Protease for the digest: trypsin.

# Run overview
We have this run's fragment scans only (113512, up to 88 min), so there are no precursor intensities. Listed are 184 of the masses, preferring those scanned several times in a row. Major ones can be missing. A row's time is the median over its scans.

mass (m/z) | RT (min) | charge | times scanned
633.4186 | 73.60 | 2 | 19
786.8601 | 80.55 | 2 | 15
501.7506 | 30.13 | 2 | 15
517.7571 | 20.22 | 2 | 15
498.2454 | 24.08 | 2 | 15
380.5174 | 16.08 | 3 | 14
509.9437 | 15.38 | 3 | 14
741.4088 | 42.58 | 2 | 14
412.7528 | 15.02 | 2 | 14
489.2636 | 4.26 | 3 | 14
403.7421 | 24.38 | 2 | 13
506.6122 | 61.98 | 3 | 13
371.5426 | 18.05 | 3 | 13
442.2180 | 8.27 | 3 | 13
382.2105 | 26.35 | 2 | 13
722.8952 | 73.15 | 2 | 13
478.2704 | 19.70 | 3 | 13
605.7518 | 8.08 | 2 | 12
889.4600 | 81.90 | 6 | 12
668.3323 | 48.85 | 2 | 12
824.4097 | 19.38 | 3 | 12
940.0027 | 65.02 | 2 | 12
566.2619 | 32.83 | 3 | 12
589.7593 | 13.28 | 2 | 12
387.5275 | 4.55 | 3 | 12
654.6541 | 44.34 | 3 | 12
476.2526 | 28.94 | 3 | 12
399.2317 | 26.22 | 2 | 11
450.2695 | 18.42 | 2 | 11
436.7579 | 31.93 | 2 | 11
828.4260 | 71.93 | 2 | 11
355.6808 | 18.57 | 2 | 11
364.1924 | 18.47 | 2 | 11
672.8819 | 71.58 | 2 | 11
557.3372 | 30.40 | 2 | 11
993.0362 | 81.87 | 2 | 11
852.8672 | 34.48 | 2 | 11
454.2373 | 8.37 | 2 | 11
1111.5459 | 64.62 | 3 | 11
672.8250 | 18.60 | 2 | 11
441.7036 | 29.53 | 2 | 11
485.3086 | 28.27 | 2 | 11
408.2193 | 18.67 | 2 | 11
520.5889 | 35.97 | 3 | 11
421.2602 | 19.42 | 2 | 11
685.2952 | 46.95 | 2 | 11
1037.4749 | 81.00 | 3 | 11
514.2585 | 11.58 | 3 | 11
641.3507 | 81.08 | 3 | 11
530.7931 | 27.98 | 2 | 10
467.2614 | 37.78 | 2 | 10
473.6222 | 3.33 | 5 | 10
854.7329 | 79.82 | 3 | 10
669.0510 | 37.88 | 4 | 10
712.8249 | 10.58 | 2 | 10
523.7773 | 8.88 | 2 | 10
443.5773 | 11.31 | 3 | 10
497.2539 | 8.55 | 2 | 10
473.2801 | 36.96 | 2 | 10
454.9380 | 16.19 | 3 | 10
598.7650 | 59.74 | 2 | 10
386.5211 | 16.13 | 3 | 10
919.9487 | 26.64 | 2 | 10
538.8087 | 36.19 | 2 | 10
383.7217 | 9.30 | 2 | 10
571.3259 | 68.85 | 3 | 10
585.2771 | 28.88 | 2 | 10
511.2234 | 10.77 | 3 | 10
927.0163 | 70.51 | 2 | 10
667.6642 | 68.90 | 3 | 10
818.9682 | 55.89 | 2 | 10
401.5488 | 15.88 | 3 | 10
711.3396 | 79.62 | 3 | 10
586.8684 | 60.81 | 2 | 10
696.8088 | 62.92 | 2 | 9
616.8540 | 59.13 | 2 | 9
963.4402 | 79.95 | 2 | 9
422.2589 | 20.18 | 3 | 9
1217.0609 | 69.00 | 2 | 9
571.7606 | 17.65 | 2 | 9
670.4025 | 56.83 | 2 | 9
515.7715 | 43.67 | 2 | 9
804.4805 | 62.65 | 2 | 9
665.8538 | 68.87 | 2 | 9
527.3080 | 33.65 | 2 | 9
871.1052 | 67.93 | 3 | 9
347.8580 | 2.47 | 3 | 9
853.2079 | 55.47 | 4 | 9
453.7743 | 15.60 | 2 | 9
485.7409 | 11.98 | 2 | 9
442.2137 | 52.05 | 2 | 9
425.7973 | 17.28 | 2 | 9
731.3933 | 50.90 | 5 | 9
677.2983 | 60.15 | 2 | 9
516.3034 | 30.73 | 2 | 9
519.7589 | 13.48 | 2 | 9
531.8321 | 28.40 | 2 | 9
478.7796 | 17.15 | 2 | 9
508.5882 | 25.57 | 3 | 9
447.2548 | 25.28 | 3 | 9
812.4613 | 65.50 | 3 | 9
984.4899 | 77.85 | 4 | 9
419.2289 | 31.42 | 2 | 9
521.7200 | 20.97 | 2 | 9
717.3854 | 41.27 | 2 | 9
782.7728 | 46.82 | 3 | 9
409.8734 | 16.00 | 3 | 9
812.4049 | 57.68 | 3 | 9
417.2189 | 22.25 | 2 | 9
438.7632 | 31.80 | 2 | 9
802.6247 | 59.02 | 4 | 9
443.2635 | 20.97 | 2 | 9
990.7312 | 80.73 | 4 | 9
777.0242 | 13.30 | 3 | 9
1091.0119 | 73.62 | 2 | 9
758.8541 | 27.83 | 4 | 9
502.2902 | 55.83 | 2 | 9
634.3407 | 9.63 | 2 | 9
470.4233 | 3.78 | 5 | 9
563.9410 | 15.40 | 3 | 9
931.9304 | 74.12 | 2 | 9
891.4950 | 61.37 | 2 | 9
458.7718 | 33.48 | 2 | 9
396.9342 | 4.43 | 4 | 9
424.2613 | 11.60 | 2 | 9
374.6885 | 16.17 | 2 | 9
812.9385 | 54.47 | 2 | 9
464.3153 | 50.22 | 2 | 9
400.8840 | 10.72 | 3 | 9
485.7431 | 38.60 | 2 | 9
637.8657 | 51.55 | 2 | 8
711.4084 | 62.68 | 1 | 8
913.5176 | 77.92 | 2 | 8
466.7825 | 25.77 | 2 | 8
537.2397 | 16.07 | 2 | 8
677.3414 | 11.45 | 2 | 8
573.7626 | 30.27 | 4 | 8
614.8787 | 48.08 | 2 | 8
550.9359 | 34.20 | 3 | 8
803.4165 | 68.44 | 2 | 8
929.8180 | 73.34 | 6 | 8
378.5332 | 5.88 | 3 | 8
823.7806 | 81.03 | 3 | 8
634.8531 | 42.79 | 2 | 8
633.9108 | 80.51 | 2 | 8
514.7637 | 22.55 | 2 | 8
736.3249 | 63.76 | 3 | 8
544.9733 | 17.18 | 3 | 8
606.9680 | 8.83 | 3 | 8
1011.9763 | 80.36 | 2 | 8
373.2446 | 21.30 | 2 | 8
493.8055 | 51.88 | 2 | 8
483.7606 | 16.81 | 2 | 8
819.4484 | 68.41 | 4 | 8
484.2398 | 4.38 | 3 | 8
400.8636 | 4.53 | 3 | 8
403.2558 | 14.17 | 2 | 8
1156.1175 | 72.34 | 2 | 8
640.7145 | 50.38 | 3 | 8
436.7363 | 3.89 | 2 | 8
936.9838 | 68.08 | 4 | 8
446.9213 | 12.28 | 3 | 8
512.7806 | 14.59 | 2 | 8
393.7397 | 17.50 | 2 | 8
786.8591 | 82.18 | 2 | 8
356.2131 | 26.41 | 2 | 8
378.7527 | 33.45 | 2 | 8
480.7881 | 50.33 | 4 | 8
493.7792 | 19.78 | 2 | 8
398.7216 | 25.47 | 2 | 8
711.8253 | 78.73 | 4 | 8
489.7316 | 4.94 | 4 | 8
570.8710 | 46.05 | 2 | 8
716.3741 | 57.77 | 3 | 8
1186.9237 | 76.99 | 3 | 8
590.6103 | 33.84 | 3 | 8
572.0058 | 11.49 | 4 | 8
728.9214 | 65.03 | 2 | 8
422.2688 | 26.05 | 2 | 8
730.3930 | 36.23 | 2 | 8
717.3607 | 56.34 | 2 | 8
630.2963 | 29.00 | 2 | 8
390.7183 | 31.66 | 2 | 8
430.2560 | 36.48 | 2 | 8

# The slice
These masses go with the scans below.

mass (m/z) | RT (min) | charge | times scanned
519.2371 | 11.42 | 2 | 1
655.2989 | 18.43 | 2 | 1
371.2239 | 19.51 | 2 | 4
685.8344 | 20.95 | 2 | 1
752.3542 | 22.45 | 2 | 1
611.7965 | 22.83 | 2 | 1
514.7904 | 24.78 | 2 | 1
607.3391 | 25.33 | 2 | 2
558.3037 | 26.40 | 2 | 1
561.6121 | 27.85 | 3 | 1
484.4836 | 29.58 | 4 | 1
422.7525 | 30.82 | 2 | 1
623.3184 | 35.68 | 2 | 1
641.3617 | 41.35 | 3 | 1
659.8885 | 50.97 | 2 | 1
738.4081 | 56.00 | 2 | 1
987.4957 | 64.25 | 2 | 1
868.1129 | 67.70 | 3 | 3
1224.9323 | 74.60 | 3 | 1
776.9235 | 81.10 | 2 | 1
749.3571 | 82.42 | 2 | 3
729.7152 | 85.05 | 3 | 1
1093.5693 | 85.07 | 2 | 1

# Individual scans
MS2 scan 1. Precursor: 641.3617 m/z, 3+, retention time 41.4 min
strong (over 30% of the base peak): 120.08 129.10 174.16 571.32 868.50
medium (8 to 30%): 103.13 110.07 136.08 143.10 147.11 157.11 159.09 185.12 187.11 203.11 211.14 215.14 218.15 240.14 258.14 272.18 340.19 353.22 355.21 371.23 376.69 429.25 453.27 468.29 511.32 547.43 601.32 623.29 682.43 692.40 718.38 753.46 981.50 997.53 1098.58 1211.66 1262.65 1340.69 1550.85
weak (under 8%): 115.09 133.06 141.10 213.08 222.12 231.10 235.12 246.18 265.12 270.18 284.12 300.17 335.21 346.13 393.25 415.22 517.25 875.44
Ion assignments:
  110.07 imm(H)
  129.10 y1-H2O
  147.11 y1
  218.15 y2
  240.14 b2-H2O
  258.14 b2
  340.19 int PIE
  346.13 int TED
  353.22 b3-H2O
  355.21 y3
  371.23 b3
  453.27 int LPIE
  468.29 y4
  682.43 y6
  692.40 b6-H2O
  753.46 y7
  868.50 y8
  997.53 y9
  1098.58 y10
  1211.66 y11
  1340.69 b12
  1550.85 y14
Assignment: EKLPIELTEDATILHAK as its M+1 isotope [very high, 99%]

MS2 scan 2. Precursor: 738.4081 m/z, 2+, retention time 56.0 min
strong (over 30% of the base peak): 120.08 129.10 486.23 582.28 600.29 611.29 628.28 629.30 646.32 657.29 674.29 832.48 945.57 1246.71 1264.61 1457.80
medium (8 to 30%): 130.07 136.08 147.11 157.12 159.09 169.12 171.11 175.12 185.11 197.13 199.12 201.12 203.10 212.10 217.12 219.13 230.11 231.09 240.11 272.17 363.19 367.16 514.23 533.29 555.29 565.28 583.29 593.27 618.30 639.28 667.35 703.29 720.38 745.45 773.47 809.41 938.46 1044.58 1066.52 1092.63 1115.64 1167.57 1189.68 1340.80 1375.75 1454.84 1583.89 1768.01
Ion assignments:
  120.08 imm(F)
  212.10 b2-H2O
  230.11 b2
  363.19 y3
  367.16 b4-NH3
  514.23 b5-NH3
  533.29 y5
  745.45 y7
  832.48 y8
  945.57 y9
  1092.63 y10
  1189.68 y11
  1246.71 y12
Assignment: QTGPFISVLGLSEK [very high, 99%]

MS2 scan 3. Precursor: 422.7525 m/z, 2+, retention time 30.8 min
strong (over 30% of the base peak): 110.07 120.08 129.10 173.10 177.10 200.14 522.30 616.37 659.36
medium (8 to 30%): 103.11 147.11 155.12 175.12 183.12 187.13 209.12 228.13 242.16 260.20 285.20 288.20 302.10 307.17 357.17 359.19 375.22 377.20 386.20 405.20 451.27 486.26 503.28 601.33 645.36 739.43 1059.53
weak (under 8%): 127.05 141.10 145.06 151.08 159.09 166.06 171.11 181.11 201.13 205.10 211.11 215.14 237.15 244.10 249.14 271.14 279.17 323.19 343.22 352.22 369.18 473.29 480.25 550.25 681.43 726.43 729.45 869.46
Ion assignments: none
Assignment: none found

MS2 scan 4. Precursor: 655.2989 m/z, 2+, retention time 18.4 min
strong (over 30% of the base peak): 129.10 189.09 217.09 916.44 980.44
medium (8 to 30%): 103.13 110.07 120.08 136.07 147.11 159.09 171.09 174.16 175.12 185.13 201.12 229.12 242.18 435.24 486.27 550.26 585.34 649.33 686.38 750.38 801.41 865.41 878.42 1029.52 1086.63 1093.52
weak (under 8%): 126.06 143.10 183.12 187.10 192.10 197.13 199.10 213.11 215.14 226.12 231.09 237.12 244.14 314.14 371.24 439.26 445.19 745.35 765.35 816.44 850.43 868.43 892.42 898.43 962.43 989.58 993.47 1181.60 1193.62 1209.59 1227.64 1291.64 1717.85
Ion assignments:
  175.12 y1
  189.09 a2
  435.24 y3
  445.19 b4
  486.27 y4-CH4SO
  550.26 y4
  585.34 y5-CH4SO
  649.33 y5
  686.38 y6-CH4SO
  750.38 y6
  801.41 y7-CH4SO
  865.41 y7
  916.44 y8-CH4SO
  962.43 y8-H2O
  980.44 y8
  1029.52 y9-CH4SO
  1093.52 y9
Assignment: SEIDDTVDIM(ox)R [very high, 99%]
Probably co-isolated: YTNKEELPPHVPVEIAK (3+), giving b6 765.35, b7 878.42, y9 989.58, y10 1086.63, b10 1209.59

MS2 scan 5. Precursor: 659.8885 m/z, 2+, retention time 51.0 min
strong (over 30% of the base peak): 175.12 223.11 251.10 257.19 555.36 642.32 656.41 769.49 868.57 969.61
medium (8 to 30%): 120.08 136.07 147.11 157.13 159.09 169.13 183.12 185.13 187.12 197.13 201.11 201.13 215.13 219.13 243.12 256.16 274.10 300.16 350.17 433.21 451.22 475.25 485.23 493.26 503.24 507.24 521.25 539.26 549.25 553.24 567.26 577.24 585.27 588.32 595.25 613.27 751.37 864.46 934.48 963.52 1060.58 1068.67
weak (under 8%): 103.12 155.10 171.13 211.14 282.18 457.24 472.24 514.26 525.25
Ion assignments:
  136.07 imm(Y)
  175.12 y1
  211.14 int PL
  223.11 a2
  251.10 b2
  350.17 b3
  433.21 b4-H2O
  451.22 b4
  555.36 y5
  656.41 y6
  769.49 y7
  868.57 y8
  969.61 y9
  1068.67 y10
Assignment: SYVTVITGPLIR [very high, 99%]

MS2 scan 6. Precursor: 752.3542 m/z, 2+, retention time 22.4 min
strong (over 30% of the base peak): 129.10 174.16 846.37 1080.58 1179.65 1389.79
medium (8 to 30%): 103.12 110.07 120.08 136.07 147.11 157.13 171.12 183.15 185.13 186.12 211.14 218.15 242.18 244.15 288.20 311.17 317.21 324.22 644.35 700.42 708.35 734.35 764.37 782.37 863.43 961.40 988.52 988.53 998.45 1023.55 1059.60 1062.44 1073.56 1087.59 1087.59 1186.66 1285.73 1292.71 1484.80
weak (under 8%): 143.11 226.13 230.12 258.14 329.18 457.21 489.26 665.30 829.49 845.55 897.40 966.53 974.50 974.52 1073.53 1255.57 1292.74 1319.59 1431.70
Ion assignments:
  129.10 y1-H2O
  136.07 imm(Y)
  157.13 a2
  185.13 b2
  311.17 b4-H2O
  329.18 b4
  457.21 y3
  782.37 y6-CH4SO
  846.37 y6
  897.40 y7-CH4SO
  961.40 y7
  998.45 y8-CH4SO
  1062.44 y8
  1319.59 y11
Assignment: IASGITDPYEM(ox)YK [very high, 98%]

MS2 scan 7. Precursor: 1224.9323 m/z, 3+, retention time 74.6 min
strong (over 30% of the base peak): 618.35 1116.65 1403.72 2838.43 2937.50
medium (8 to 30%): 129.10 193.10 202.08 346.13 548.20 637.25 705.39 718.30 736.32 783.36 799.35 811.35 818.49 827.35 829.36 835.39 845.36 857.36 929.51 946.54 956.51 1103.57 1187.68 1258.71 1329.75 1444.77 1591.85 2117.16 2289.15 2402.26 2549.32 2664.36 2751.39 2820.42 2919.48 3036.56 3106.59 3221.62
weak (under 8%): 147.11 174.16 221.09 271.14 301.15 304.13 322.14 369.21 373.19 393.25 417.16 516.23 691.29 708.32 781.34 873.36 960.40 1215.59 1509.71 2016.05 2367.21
Ion assignments:
  193.10 a2
  221.09 b2
  304.13 b3-H2O
  322.14 b3
  373.19 int PQF
  393.25 y3
  417.16 int TEDA
  548.20 b5-H2O
  618.35 y5
  637.25 b6
  705.39 y6
  708.32 a7
  718.30 b7-H2O
  736.32 b7
  818.49 y7
  835.39 b8
  929.51 y8-NH3
  946.54 y8
  1116.65 y10
  1187.68 y11
  1258.71 y12
  1329.75 y13
  1444.77 y14
  1591.85 y15
  2016.05 y19
  2289.15 y22
  2402.26 y23
  2549.32 y24
  2664.36 y25
  2751.39 y26
  2820.42 y27-H2O
  2838.43 y27
  2919.48 y28-H2O
  2937.50 y28
  3036.56 y29
Assignment: GYTEDAVVSSDFLGDTHSSIFDAAAGIQLSPQFVK [very high, 99%]

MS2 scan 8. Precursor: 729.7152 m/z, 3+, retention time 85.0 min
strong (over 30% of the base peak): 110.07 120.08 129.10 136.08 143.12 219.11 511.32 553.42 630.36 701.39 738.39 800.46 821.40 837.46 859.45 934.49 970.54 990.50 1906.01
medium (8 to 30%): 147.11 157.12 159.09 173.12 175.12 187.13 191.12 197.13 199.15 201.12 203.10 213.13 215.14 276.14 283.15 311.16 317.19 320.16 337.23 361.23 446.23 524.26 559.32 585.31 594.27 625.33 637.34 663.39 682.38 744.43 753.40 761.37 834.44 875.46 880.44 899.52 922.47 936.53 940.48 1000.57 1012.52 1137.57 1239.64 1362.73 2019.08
Ion assignments:
  120.08 imm(F)
  136.08 imm(Y)
  159.09 imm(W)
  175.12 y1
  191.12 a2
  219.11 b2
  276.14 b3
  524.26 y3
  637.34 y4
  738.39 y5
  837.46 y6
  936.53 y7
  1239.64 y10
Assignment: AFGIPVNTFSSEVVTLWYR as its M+1 isotope [very high, 98%]

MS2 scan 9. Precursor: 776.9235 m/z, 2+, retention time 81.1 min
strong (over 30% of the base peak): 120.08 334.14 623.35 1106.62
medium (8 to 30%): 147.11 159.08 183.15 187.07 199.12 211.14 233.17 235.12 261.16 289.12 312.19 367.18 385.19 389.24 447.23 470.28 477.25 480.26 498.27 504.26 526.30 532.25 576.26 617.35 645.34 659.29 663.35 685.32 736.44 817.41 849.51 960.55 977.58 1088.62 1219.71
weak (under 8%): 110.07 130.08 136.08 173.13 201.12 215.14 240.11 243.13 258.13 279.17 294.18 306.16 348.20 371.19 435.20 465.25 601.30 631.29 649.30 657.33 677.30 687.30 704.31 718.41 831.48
Ion assignments:
  110.07 imm(H)
  120.08 imm(F)
  183.15 int LP-CO
  187.07 b2
  211.14 int LP
  215.14 int IE-CO
  233.17 int FI-CO
  235.12 int PH
  243.13 int IE
  261.16 int FI
  334.14 b3
  348.20 int LPH
  371.19 int IEQ
  389.24 y3
  447.23 b4
  477.25 int PHLE
  526.30 y4
  576.26 b5
  623.35 y5
  687.30 b6-NH3
  704.31 b6
  718.41 y6-H2O
  736.44 y6
  817.41 b7
  849.51 y7
  960.55 y8-NH3
  977.58 y8
  1088.62 y9-H2O
  1106.62 y9
  1219.71 y10
Assignment: DAFIEQLLPHLEK [very high, 99%]

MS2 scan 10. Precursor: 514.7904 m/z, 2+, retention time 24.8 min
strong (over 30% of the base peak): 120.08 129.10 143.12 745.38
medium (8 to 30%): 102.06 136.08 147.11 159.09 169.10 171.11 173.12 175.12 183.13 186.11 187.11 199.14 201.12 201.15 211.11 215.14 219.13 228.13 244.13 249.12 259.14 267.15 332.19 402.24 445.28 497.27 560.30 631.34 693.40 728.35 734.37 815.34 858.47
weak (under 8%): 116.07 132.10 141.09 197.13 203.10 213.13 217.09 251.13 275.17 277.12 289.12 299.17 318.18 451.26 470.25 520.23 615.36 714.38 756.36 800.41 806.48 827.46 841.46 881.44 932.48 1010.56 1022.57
Ion assignments:
  143.12 a2
  275.17 y2
  299.17 int LNA
  332.19 y3
  445.28 y4
  451.26 b5-H2O
  560.30 y5
  631.34 y6
  728.35 y7-NH3
  745.38 y7
  858.47 y8
Assignment: GLLNADLGQK [very high, 99%]

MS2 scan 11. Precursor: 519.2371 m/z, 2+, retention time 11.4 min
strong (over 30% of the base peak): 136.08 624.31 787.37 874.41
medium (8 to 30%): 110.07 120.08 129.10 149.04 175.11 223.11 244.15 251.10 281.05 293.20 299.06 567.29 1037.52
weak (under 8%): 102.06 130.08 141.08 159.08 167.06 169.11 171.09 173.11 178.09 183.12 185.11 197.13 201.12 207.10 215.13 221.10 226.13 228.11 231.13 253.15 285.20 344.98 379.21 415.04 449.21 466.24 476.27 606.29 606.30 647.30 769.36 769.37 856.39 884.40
Ion assignments:
  120.08 imm(F)
  136.08 imm(Y)
  223.11 a2
  251.10 b2
  379.21 y3
  449.21 y4-NH3
  466.24 y4
  567.29 y5
  606.30 y6-H2O
  624.31 y6
  769.36 y7-H2O
  787.37 y7
  856.39 y8-H2O
  874.41 y8
Assignment: YSYGTSGFR [very high, 99%]

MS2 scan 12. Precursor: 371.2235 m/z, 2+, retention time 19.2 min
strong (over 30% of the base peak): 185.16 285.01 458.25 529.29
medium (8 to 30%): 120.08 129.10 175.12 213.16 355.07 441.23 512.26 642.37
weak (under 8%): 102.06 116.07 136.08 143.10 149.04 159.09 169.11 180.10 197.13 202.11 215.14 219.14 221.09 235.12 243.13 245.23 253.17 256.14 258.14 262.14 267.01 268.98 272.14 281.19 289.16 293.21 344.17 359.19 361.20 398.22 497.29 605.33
Ion assignments: none
Assignment: no confident match

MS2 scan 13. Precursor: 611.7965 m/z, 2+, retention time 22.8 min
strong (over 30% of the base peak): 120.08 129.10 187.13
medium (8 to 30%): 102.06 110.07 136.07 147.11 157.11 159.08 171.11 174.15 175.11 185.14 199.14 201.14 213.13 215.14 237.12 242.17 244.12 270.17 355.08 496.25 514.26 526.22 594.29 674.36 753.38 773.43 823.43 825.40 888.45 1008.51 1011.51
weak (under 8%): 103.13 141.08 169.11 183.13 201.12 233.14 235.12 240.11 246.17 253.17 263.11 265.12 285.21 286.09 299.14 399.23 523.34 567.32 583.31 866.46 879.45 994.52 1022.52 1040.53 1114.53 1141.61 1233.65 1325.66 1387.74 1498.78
Ion assignments:
  120.08 imm(F)
  157.11 y1-H2O
  674.36 y6
  773.43 y7
  888.45 y8
Assignment: DAFDVSNAVQR as its M+1 isotope [moderate, 75%]; alternatively other [very low, 25%]

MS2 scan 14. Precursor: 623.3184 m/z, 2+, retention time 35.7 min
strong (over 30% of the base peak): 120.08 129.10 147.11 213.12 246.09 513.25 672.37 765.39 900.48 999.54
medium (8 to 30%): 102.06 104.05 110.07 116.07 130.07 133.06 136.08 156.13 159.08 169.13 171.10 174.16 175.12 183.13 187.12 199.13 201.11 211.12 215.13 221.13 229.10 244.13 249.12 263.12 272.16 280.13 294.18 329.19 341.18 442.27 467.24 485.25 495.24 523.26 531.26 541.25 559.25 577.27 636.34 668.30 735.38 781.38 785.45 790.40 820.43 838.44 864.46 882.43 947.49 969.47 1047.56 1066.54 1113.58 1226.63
Ion assignments:
  104.05 imm(M)
  175.12 y1
  246.09 b2
  442.27 y4
  672.37 y6
  785.45 y7
  900.48 y8
  999.54 y9
  1113.58 y10
Assignment: MNVDITEGIPR as its M+1 isotope [very high, 99%]

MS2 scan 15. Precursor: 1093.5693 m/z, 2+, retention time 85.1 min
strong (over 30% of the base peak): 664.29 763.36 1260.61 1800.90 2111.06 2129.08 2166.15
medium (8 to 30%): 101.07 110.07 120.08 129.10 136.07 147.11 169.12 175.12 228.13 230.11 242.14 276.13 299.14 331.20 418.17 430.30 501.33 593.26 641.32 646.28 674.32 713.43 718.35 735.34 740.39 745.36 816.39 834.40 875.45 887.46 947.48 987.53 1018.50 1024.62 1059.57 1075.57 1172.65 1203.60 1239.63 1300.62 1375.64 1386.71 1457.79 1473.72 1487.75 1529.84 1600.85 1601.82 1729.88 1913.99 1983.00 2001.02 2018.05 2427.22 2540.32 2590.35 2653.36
Ion assignments:
  120.08 imm(F)
  136.07 imm(Y)
  175.12 y1
  276.13 b3
  947.48 b9
  1239.63 y10
  1386.71 y11
  1487.75 y12
  1601.82 y13
Assignment: AFGIPVNTFSSEVVTLWYR [high, 90%]

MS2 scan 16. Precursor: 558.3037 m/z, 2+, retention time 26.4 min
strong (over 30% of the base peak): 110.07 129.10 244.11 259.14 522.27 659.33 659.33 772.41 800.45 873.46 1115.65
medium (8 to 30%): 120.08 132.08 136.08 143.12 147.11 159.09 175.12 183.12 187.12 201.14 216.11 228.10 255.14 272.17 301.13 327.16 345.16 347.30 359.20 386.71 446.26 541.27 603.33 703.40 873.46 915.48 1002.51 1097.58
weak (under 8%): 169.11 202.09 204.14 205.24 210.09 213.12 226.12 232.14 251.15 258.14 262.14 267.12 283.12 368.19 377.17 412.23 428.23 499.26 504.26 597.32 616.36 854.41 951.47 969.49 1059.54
Ion assignments:
  204.14 y2
  446.26 y4
  616.36 y6
  703.40 y7
  800.45 y8
  915.48 y9
  951.47 b10-H2O
  969.49 b10
  1002.51 y10
Assignment: ISDPSGILEGK [high, 90%]

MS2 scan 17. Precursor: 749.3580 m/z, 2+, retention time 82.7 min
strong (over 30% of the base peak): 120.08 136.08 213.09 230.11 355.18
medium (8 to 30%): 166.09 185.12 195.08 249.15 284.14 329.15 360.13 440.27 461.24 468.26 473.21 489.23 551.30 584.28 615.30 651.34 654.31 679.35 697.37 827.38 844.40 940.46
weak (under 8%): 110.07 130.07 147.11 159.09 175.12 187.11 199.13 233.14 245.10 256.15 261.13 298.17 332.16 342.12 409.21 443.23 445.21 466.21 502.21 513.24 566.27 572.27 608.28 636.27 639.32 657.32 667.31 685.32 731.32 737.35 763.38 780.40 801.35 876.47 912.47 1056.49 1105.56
Ion assignments:
  120.08 imm(F)
  136.08 imm(Y)
  159.09 imm(W)
  166.09 y1
  213.09 b2-NH3
  230.11 b2
  256.15 int PW-CO
  261.13 int IM(ox)
  284.14 int PW
  329.15 y2
  332.16 int AIM(ox)
  355.18 int PWA
  360.13 int M(ox)PD
  468.26 int PWAI
  473.21 int IM(ox)PD
  489.23 int PDLY
  513.24 b4
  566.27 b5-H2O
  584.28 b5
  615.30 int PWAIM(ox)
  654.31 y5
  679.35 b6-H2O
  697.37 b6
  737.35 y6-CH4SO
  801.35 y6
  827.38 b7-NH3
  844.40 b7
  1056.49 b9
Assignment: TQPWAIM(ox)PDLYF [very high, 99%]

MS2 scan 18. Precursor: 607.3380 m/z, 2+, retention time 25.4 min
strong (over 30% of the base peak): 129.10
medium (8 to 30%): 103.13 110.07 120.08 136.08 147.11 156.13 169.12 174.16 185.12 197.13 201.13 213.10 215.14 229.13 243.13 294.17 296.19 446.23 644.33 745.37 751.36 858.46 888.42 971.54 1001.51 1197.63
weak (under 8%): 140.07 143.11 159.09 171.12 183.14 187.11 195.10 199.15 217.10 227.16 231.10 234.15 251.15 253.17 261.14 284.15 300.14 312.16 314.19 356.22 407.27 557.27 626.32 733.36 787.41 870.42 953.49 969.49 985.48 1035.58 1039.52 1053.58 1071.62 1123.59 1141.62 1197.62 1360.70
Ion assignments:
  129.10 y1-H2O
  215.14 a2
  234.15 y2
  243.13 b2
  356.22 b3
  446.23 y4
  626.32 y6-H2O
  644.33 y6
  745.37 y7
  858.46 y8
  971.54 y9
Assignment: EILLTPTPDSK [very high, 99%]
Probably co-isolated: ETVEYPVLHPDQYTK (3+), giving y6 751.36, y7 888.42, y8 1001.51, y10 1197.63, y11 1360.70

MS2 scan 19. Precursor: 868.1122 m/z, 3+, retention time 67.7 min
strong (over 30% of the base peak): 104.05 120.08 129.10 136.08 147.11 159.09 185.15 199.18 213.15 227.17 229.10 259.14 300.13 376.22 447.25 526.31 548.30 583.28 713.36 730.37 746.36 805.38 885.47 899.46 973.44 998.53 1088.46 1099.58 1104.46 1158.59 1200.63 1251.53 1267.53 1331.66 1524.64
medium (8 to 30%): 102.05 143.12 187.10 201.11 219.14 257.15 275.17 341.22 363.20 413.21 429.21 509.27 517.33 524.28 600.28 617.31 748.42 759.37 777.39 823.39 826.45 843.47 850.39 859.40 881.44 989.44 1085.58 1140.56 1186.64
Ion assignments:
  102.05 imm(E)
  104.05 imm(M)
  120.08 imm(F)
  147.11 y1
  275.17 y2
  376.22 y3
  447.25 y4
  524.28 b5
  548.30 y5
  748.42 y7
  881.44 y16 2+
  885.47 y8
  1186.64 y11
Assignment: (+26)-VVNNAFGIEEGLM(ox)STIHSITATQK [very low, 35%]; alternatively other [moderate, 65%]

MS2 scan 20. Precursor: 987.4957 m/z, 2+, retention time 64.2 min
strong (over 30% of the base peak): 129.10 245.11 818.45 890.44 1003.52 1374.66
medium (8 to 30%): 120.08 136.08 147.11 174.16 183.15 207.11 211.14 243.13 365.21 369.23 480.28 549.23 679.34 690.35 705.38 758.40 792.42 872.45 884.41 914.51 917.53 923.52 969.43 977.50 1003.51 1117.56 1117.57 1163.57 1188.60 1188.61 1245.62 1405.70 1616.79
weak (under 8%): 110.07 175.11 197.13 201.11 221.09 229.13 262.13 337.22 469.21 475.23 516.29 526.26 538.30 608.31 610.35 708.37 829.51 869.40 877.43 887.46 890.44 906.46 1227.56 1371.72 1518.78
Ion assignments:
  110.07 imm(H)
  245.11 y2
  690.35 b6
  890.44 b8
  1003.52 b9
  1117.56 b10
  1188.60 b11
  1245.62 b12
  1374.66 b13
  1616.79 b15
Assignment: NPHDIIEAINAGEIEIPE [very high, 99%]

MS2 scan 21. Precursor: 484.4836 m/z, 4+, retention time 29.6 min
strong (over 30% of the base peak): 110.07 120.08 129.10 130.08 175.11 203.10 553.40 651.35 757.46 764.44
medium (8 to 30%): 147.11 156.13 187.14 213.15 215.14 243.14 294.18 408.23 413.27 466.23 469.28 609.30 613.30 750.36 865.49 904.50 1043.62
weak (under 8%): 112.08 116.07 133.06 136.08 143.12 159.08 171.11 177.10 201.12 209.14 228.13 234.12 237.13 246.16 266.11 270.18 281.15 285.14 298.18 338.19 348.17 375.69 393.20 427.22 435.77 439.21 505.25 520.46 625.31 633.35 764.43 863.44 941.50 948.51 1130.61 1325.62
Ion assignments:
  110.07 imm(H)
  120.08 imm(F)
  129.10 y1-H2O
  147.11 y1
  209.14 a2
  237.13 b2
  348.17 b3-H2O
  375.69 y6 2+
  466.23 y4
  609.30 b5
  613.30 y5
  750.36 y6
  863.44 y7
  1325.62 y11
Assignment: HVEKDGFEEIHFFGDK as its M+1 isotope [high, 90%]

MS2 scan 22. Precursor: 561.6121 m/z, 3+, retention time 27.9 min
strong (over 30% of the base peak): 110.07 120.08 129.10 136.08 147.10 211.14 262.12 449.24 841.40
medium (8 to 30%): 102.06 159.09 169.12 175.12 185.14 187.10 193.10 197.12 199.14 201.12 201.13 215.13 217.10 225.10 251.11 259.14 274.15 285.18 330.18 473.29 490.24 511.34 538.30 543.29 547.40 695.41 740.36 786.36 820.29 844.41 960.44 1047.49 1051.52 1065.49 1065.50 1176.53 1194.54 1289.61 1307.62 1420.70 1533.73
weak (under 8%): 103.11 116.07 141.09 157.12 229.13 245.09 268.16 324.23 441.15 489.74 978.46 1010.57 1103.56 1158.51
Ion assignments:
  102.06 imm(E)
  110.07 imm(H)
  120.08 imm(F)
  136.08 imm(Y)
  175.12 y1
  245.09 b2-NH3
  262.12 b2
  489.74 y8 2+
  490.24 y8 2+ isotope
  538.30 y4
  740.36 y6
  841.40 b7
  960.44 y8-H2O
  978.46 y8
  1047.49 y9-H2O
  1065.50 y9
  1176.53 y10-H2O
  1194.54 y10
  1289.61 y11-H2O
  1307.62 y11
  1420.70 y12
Assignment: FNIIESHTSDLSYR as its M+1 isotope [very high, 99%]

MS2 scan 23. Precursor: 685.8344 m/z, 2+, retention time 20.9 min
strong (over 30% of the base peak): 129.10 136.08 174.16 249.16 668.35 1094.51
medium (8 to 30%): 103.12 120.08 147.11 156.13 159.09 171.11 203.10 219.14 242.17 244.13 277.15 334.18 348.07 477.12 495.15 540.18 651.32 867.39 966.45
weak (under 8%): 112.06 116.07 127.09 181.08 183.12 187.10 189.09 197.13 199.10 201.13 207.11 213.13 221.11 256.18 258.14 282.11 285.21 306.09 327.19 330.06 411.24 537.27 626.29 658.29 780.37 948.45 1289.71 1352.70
Ion assignments:
  120.08 imm(F)
  129.10 y1-H2O
  136.08 imm(Y)
  244.13 y2-H2O
  249.16 a2
  277.15 b2
  334.18 b3
  537.27 y4
  651.32 y5
  780.37 y6
  867.39 y7
  948.45 y8-H2O
  966.45 y8
  1094.51 y10
Assignment: YLGAVSENFQDK [very high, 99%]

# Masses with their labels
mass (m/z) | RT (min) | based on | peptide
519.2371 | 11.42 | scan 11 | YSYGTSGFR
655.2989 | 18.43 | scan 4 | SEIDDTVDIM(ox)R
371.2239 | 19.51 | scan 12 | unknown
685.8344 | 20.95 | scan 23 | YLGAVSENFQDK
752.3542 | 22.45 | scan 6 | IASGITDPYEM(ox)YK
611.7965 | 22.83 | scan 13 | DAFDVSNAVQR as its M+1 isotope (uncertain)
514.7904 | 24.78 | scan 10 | GLLNADLGQK
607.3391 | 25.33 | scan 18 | EILLTPTPDSK
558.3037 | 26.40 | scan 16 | ISDPSGILEGK
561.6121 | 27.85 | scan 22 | FNIIESHTSDLSYR as its M+1 isotope
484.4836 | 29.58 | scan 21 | HVEKDGFEEIHFFGDK as its M+1 isotope
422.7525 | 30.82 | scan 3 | unknown
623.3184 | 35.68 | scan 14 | MNVDITEGIPR as its M+1 isotope
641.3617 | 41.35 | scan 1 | EKLPIELTEDATILHAK as its M+1 isotope
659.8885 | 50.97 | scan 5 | SYVTVITGPLIR
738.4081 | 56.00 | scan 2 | QTGPFISVLGLSEK
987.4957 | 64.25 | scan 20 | NPHDIIEAINAGEIEIPE
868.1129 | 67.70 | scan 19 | (+26)-VVNNAFGIEEGLM(ox)STIHSITATQK (only a guess)
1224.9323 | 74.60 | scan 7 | GYTEDAVVSSDFLGDTHSSIFDAAAGIQLSPQFVK
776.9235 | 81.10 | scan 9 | DAFIEQLLPHLEK
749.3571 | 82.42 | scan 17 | TQPWAIM(ox)PDLYF
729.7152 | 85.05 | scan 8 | AFGIPVNTFSSEVVTLWYR as its M+1 isotope
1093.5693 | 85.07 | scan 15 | AFGIPVNTFSSEVVTLWYR